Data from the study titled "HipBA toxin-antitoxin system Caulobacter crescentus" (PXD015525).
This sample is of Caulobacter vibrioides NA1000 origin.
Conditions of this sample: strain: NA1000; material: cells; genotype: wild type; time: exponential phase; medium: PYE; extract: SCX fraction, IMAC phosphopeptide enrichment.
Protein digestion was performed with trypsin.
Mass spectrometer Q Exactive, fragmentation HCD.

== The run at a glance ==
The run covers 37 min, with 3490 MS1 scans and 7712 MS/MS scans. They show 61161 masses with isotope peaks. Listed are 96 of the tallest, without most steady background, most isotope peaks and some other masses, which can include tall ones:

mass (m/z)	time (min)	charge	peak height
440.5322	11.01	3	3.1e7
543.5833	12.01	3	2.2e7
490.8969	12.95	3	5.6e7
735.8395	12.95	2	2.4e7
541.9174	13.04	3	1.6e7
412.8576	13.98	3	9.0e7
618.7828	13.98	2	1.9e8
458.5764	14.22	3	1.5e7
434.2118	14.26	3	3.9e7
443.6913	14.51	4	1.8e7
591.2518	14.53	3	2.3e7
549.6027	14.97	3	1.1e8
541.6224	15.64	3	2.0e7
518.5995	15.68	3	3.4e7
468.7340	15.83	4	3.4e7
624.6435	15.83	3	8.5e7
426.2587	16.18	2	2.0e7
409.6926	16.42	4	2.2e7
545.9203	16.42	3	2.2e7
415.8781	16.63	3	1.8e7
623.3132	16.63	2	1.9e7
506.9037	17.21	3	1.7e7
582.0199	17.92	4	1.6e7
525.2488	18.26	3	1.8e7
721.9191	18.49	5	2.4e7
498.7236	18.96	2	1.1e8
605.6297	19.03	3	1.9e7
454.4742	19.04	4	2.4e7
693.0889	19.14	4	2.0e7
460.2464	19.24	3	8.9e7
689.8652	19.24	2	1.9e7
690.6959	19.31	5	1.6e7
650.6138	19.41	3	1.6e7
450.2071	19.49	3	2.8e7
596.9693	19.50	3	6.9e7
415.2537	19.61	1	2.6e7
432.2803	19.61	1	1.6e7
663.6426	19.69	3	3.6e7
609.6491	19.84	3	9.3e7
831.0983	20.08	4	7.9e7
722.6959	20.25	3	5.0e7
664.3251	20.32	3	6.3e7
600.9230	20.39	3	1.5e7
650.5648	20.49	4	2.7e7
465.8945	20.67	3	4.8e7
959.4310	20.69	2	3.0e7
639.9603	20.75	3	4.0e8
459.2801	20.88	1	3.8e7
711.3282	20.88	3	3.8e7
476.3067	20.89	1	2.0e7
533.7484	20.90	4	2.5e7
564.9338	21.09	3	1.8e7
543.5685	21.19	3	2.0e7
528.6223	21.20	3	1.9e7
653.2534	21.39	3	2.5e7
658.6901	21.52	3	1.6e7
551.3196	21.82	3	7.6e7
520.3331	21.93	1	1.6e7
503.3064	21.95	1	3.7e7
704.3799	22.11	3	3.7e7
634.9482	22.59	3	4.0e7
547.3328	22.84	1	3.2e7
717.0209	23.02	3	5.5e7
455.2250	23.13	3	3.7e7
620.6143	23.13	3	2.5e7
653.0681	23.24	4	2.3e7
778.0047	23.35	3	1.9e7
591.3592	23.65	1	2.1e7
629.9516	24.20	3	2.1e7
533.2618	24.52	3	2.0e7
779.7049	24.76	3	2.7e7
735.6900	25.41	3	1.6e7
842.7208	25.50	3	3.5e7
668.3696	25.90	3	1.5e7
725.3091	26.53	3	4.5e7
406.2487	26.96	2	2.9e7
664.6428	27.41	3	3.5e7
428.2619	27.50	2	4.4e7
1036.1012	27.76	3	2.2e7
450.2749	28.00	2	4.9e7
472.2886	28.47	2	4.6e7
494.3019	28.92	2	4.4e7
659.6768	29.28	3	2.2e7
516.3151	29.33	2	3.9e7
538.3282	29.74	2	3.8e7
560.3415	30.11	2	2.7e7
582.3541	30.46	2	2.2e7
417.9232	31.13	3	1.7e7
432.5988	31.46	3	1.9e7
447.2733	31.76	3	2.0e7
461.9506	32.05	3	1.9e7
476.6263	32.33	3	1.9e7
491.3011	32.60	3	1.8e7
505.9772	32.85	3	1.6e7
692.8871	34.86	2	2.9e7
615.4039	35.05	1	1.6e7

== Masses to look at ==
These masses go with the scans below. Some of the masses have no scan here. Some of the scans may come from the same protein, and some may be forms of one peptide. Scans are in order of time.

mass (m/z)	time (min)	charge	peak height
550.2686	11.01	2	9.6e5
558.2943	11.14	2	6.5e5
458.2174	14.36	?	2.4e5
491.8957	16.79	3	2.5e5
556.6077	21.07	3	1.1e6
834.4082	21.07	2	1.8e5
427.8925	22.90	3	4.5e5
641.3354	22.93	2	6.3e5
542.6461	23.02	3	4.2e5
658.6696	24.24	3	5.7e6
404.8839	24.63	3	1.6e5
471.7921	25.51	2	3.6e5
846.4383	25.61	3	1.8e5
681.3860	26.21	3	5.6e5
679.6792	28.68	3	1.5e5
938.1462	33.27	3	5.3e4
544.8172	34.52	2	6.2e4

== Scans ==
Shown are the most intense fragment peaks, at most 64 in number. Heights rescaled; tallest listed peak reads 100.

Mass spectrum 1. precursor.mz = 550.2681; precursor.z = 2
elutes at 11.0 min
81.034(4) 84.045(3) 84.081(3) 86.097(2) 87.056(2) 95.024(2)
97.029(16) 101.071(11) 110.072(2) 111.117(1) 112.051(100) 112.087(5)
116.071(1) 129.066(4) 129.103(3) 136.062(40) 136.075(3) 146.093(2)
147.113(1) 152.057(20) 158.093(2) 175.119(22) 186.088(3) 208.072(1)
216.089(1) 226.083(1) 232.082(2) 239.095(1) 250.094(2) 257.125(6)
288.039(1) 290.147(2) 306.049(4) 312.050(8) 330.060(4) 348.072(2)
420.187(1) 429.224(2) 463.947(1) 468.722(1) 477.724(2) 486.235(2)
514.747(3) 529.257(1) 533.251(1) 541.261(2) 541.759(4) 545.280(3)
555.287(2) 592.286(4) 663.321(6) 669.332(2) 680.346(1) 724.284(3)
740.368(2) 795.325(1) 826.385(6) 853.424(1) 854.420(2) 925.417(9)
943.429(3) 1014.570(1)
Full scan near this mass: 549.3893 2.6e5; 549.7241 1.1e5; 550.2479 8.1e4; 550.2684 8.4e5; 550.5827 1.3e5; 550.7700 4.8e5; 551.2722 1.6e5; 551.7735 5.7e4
Assignment: AGQYAYRDR - 0.99
Assignments: [(175.12, "y1"), (101.07, "a2"), (925.42, "b8"), (257.13, "b3"), (663.32, "y5-NH3"), (826.39, "y6-NH3"), (112.09, "Imm-R-NH3"), (592.29, "y4-NH3"), (541.76, "precursor-NH3++"), (129.07, "b2"), (514.75, "y8++"), (84.05, "Imm-Q-NH3"), (136.08, "Imm-Y"), (541.26, "precursor-H2O++"), (158.09, "y1-NH3"), (429.22, "y3-NH3"), (486.24, "y7++"), (477.72, "y7-NH3++"), (290.15, "y2"), (420.19, "b4"), (680.35, "y5")]

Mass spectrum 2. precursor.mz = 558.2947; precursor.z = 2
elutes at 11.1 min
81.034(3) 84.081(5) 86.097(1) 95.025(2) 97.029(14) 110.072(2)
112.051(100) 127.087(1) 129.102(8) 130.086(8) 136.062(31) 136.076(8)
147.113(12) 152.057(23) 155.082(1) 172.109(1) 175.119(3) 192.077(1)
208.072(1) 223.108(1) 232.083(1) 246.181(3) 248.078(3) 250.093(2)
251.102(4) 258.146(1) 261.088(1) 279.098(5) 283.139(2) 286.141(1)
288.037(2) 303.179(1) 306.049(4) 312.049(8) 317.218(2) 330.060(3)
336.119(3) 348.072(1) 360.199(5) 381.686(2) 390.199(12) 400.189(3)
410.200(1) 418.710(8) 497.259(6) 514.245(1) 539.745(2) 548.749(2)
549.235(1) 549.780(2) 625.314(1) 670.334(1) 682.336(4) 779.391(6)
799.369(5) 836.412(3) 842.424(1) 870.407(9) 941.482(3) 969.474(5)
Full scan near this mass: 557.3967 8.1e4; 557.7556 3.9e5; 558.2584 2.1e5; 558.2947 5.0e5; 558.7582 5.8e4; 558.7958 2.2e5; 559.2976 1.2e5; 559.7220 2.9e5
Assignment: (fo)-SAVNRNEAVK - 0.35
Assignments: [(147.11, "y1"), (870.41, "b8"), (129.10, "y1-H2O"), (130.09, "y1-NH3"), (84.08, "Imm-K-NH3"), (799.37, "b7"), (969.47, "b9"), (246.18, "y2"), (941.48, "a9"), (317.22, "y3"), (549.78, "precursor-NH3++"), (258.15, "a3"), (286.14, "b3"), (670.33, "b6")]

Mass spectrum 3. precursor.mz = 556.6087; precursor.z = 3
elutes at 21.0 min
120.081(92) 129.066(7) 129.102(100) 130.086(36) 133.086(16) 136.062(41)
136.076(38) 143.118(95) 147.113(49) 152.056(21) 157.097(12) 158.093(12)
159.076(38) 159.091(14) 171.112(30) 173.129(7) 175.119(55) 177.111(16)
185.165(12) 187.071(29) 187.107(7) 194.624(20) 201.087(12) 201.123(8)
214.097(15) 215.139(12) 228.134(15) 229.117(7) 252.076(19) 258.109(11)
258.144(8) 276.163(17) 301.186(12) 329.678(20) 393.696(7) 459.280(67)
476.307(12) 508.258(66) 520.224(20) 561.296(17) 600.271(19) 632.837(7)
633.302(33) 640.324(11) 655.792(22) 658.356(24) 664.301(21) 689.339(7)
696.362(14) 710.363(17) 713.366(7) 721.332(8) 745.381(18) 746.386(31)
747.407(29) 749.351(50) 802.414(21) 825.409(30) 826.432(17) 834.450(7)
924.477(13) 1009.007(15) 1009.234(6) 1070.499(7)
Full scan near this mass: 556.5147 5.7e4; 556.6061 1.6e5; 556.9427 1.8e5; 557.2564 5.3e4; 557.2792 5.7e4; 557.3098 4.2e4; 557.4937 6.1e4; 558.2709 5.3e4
Assignment: GLGLQEMYRTENEK - 0.90
Assignments: [(129.10, "y1-H2O"), (143.12, "a2"), (749.35, "y12++"), (147.11, "y1"), (136.08, "Imm-Y"), (130.09, "y1-NH3"), (171.11, "b2"), (655.79, "y10-NH3++"), (664.30, "y10++"), (600.27, "y9++"), (228.13, "b3"), (258.14, "y2-H2O"), (1070.50, "y8")]
Probably mixed in: KPVGGGAEEVLLDEEK (3+), giving y4 520.22, b8 696.36, b9 825.41, b10 924.48

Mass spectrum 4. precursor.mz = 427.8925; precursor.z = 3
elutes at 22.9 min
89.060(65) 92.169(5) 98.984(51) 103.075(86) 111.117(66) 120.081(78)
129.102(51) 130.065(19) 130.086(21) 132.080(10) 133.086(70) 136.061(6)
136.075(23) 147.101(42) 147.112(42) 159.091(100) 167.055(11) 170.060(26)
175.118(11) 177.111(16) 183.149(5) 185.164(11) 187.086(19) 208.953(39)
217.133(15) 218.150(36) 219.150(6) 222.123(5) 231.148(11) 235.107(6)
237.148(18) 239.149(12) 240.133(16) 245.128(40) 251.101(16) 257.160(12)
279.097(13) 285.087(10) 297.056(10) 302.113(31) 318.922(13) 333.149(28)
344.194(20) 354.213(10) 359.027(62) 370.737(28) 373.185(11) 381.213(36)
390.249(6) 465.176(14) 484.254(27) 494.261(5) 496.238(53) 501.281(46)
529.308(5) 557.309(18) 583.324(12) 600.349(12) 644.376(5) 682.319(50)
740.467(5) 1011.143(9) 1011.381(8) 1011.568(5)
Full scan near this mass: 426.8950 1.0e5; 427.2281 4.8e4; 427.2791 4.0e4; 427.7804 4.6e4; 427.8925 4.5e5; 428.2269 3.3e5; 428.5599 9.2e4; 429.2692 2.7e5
Assignment: KQPFVWDYAK - 0.99
Assignments: [(159.09, "Imm-W"), (120.08, "b2-H2O++"), (496.24, "y4"), (129.10, "y1-H2O"), (682.32, "y5"), (501.28, "b4"), (147.11, "y1"), (218.15, "y2"), (381.21, "y3"), (333.15, "y5-NH3++"), (484.25, "b4-NH3"), (136.08, "Imm-Y"), (130.09, "y1-NH3"), (344.19, "int(PFV)"), (240.13, "b2-NH3"), (465.18, "int(WDY)"), (583.32, "b5-NH3"), (600.35, "b5"), (257.16, "b2"), (239.15, "b2-H2O"), (373.19, "int(QPF)"), (354.21, "b3")]

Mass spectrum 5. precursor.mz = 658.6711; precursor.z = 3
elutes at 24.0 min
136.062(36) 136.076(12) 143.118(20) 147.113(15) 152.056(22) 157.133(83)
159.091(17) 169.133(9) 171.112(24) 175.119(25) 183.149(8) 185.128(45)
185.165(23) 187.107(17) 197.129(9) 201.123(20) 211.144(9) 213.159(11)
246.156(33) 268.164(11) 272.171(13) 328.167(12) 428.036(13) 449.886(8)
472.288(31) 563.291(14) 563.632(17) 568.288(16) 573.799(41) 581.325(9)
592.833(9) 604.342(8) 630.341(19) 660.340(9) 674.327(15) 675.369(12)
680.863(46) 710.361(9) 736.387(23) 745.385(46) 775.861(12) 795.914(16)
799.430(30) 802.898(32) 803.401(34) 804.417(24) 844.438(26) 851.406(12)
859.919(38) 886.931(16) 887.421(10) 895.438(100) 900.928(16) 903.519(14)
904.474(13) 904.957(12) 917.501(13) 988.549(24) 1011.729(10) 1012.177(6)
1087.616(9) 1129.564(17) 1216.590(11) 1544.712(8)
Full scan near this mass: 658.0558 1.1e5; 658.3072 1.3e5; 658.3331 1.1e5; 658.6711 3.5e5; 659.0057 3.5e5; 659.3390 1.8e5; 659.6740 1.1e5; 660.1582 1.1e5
Assignment: AIANDETLPLEERFEAR - 0.99
Assignments: [(895.44, "y15++"), (157.13, "a2"), (680.86, "y11++"), (745.39, "y12++"), (185.13, "b2"), (573.80, "y9++"), (859.92, "y14++"), (803.40, "y13++ 13C"), (246.16, "y2"), (802.90, "y13++"), (175.12, "y1"), (630.34, "y10++"), (1129.56, "y9-NH3"), (886.93, "y15-NH3++"), (851.41, "y14-NH3++"), (211.14, "int(LP)"), (183.15, "int(LP-CO)")]

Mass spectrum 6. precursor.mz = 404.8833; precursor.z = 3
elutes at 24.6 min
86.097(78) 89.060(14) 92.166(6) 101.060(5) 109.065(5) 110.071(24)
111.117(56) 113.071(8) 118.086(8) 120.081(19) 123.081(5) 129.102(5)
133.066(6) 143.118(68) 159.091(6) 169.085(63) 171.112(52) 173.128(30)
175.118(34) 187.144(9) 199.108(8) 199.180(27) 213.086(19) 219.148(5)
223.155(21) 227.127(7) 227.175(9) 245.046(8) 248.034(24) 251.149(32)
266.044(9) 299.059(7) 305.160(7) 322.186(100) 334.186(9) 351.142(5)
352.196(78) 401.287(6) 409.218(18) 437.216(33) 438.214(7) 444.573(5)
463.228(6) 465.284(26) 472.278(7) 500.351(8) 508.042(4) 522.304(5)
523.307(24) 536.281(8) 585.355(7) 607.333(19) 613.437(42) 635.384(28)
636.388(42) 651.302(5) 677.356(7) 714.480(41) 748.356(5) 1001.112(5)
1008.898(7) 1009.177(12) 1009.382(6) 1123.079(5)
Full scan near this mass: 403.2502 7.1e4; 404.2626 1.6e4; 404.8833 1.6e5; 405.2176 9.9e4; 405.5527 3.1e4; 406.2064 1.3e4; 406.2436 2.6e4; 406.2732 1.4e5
Assignment: TLHIPDVDFR - 0.99
Assignments: [(322.19, "y2"), (86.10, "Imm-L/I"), (352.20, "b3"), (175.12, "y1"), (437.22, "y3"), (465.28, "b4"), (110.07, "Imm-H"), (120.08, "Imm-F"), (187.14, "a2"), (334.19, "b3-H2O"), (536.28, "y4"), (305.16, "y2-NH3"), (677.36, "b6"), (463.23, "int(HIPD)"), (748.36, "y6"), (651.30, "y5")]

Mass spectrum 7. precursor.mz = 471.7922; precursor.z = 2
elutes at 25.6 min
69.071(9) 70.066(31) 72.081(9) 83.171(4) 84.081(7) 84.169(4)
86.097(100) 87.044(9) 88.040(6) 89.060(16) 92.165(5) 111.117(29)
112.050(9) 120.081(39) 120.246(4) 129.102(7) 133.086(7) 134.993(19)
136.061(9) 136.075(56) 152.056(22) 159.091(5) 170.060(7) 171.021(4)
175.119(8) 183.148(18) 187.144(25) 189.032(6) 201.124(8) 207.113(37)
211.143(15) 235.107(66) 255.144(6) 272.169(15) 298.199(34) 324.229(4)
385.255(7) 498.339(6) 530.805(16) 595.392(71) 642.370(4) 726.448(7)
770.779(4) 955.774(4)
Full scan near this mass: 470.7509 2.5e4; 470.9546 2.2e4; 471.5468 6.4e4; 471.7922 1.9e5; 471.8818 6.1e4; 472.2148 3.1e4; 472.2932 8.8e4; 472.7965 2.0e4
Assignment: YALPIIPR - 0.99
Assignments: [(86.10, "Imm-L/I"), (595.39, "y5"), (235.11, "b2"), (136.08, "Imm-Y"), (207.11, "a2"), (298.20, "y5++"), (70.07, "Imm-P"), (183.15, "int(LP-CO)"), (211.14, "int(LP)"), (272.17, "y2"), (175.12, "y1"), (385.26, "y3"), (255.14, "y2-NH3"), (498.34, "y4"), (324.23, "int(LPI)")]

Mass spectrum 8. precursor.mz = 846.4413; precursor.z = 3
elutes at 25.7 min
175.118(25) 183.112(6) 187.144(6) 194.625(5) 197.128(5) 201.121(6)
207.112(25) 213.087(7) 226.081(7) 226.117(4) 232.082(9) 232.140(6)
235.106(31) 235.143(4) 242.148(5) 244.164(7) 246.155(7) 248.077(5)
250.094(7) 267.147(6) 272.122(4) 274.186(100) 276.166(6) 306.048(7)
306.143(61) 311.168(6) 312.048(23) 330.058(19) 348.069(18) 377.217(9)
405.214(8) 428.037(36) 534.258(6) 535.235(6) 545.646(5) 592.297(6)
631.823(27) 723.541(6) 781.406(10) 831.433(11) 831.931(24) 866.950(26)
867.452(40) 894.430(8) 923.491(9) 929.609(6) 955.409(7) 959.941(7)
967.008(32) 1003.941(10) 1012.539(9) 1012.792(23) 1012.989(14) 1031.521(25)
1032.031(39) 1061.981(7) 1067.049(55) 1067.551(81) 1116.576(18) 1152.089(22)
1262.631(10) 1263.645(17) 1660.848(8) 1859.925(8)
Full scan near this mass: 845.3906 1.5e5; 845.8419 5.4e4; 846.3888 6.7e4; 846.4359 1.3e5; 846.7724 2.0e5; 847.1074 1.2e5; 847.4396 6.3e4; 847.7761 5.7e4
Assignment: AYAVAESLATSNGPIGRVEYVDVR - 0.90
Assignments: [(274.19, "y2"), (1067.55, "y20++ 13C"), (306.14, "b3"), (1067.05, "y20++"), (867.45, "y16++ 13C"), (1032.03, "y19++ 13C"), (967.01, "y18++"), (235.11, "b2"), (866.95, "y16++"), (1031.52, "y19++"), (207.11, "a2"), (175.12, "y1"), (1152.09, "y22++"), (1116.58, "y21++"), (831.43, "y15++"), (923.49, "y17++"), (377.22, "a4"), (405.21, "b4"), (201.12, "int(SL)"), (183.11, "int(SL-H2O)"), (242.15, "int(AVA)")]

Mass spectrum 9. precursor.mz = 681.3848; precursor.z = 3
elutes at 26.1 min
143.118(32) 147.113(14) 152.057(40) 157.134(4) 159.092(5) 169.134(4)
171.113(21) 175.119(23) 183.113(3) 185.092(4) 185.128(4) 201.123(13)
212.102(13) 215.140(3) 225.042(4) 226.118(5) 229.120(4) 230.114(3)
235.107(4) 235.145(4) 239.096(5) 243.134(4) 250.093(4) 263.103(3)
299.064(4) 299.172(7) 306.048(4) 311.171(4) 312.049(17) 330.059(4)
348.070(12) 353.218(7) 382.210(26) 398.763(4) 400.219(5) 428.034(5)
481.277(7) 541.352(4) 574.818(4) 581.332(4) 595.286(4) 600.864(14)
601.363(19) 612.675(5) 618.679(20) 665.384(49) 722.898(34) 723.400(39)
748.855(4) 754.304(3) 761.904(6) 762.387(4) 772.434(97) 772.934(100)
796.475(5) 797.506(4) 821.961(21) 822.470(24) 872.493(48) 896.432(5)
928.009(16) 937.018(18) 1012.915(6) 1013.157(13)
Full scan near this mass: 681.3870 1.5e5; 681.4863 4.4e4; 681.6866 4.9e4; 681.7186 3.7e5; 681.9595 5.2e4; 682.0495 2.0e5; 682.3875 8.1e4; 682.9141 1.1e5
Assignment: AVQTVVDEGLAYPVLVGRR - 0.99
Assignments: [(772.93, "y14++ 13C"), (772.43, "y14++"), (665.38, "y12++"), (872.49, "y16++"), (723.40, "y13++ 13C"), (722.90, "y13++"), (143.12, "a2"), (382.21, "b4-H2O"), (822.47, "y15++ 13C"), (175.12, "y1"), (821.96, "y15++"), (171.11, "b2"), (601.36, "y11++ 13C"), (928.01, "y17-NH3++"), (600.86, "y11++"), (212.10, "int(QT-H2O)"), (201.12, "int(TV)"), (481.28, "b5-H2O"), (299.17, "b3"), (400.22, "b4"), (185.13, "int(LA)"), (398.76, "y7++"), (157.13, "int(LA-CO)"), (235.11, "int(AY)"), (581.33, "b6-NH3"), (183.11, "int(TV-H2O)"), (230.11, "int(QT)")]

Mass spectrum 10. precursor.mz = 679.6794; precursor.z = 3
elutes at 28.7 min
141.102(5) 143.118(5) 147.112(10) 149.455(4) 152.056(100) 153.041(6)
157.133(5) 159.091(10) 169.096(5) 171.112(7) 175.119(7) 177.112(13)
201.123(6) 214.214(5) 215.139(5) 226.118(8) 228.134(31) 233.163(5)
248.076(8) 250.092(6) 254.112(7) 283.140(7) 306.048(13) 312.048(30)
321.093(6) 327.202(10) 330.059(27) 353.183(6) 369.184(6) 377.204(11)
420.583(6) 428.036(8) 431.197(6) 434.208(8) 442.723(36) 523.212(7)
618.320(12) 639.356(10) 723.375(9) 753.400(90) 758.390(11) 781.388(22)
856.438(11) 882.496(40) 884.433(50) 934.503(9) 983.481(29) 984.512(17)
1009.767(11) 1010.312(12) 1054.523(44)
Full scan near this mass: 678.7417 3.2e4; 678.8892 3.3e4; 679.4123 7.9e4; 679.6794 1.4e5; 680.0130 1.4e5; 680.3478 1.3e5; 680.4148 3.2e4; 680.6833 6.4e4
Assignment: GRAVSPANMVATTYGDWLK - 0.90
Assignments: [(753.40, "b8"), (884.43, "b9"), (1054.52, "y9"), (442.72, "b9++"), (983.48, "y8"), (781.39, "y6"), (618.32, "y5"), (377.20, "b8++"), (147.11, "y1"), (159.09, "Imm-W"), (639.36, "b7"), (434.21, "b9-NH3++"), (283.14, "int(PAN)"), (171.11, "int(AV)"), (143.12, "int(AV-CO)"), (169.10, "int(PA)"), (141.10, "int(PA-CO)")]

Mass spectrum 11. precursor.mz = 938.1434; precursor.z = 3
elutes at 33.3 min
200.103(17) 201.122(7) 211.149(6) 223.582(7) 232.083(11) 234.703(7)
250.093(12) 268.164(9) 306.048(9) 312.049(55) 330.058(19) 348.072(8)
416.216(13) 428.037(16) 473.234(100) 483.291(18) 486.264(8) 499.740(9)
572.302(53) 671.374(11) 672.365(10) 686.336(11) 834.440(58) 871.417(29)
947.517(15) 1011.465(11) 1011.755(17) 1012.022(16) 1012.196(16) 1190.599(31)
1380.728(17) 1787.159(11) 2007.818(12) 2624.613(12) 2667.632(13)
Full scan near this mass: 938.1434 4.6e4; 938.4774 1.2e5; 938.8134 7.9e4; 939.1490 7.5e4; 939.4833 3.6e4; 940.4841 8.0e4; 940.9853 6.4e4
Assignment: AQLGLSWDPLNAEGGLDQIYVVGPDGK - 0.90
Assignments: [(473.23, "y5"), (834.44, "y8"), (572.30, "y6"), (1190.60, "y11"), (871.42, "b8"), (483.29, "b5"), (200.10, "b2"), (947.52, "y9"), (416.22, "y4"), (671.37, "y7"), (201.12, "int(LS)")]

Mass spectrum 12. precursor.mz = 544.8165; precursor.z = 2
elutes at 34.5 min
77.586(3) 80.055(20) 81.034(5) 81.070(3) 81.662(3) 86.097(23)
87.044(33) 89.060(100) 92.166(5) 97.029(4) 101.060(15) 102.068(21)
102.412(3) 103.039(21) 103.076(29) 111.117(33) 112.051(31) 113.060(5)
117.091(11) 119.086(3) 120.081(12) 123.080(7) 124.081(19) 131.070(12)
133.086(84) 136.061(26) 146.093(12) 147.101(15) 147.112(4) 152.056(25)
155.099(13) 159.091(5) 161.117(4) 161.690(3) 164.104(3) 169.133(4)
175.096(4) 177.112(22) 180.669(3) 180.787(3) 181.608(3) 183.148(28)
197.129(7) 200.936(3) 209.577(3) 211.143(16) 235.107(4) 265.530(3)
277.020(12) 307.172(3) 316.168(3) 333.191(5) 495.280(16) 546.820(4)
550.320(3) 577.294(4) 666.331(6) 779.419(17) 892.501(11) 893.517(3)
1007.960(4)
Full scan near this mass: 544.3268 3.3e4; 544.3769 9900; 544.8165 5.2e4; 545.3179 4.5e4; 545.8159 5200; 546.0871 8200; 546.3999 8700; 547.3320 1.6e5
Assignment: VPILFWWK - 0.90
Assignments: [(86.10, "Imm-L/I"), (779.42, "y5"), (495.28, "y7++"), (120.08, "Imm-F"), (892.50, "y6"), (197.13, "b2"), (666.33, "y4"), (333.19, "y2"), (159.09, "Imm-W"), (169.13, "a2"), (147.11, "y1")]

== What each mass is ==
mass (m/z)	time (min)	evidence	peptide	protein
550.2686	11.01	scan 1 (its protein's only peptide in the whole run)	AGQYAYRDR	rplT (rests on one peptide)
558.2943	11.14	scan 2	(fo)-SAVNRNEAVK (only a guess)	rpsN, if the peptide is right
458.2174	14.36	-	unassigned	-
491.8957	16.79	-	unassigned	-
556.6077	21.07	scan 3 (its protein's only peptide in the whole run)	GLGLQEMYRTENEK	Lactoylglutathione lyase (A0A0H3C7Y0) (rests on one peptide)
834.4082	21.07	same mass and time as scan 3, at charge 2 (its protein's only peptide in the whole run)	GLGLQEMYRTENEK	Lactoylglutathione lyase (A0A0H3C7Y0) (rests on one peptide)
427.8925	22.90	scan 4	KQPFVWDYAK	Alkaline phosphatase (A0A0H3CCE1)
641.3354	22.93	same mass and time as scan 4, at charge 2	KQPFVWDYAK	Alkaline phosphatase (A0A0H3CCE1)
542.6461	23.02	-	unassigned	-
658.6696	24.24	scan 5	AIANDETLPLEERFEAR	rpsN
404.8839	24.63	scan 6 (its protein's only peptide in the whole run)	TLHIPDVDFR	Phosphatidylinositol-specific phospholipase C1-like protein (A0A0H3CC17) (rests on one peptide)
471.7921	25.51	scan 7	YALPIIPR	NADP-dependent malic enzyme (A0A0H3CCV7)
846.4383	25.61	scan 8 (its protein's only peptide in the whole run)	AYAVAESLATSNGPIGRVEYVDVR	astB2 (rests on one peptide)
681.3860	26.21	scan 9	AVQTVVDEGLAYPVLVGRR	NADP-dependent malic enzyme (A0A0H3CCV7)
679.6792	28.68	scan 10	GRAVSPANMVATTYGDWLK	Alkaline phosphatase (A0A0H3CCE1)
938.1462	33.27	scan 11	AQLGLSWDPLNAEGGLDQIYVVGPDGK	Alkaline phosphatase (A0A0H3CCE1)
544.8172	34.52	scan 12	VPILFWWK	Alkaline phosphatase (A0A0H3CCE1)

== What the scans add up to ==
- Scans 4, 10, 11 and 12: 4 peptides of Alkaline phosphatase (CCNA_02545, A0A0H3CCE1). These scans cover residues 119-137, 205-214, 382-408 and 505-512 of its 557 residues.
- Scans 7 and 9: 2 peptides of NADP-dependent malic enzyme (CCNA_02704, A0A0H3CCV7). These scans cover residues 457-475 and 564-571 of its 758 residues.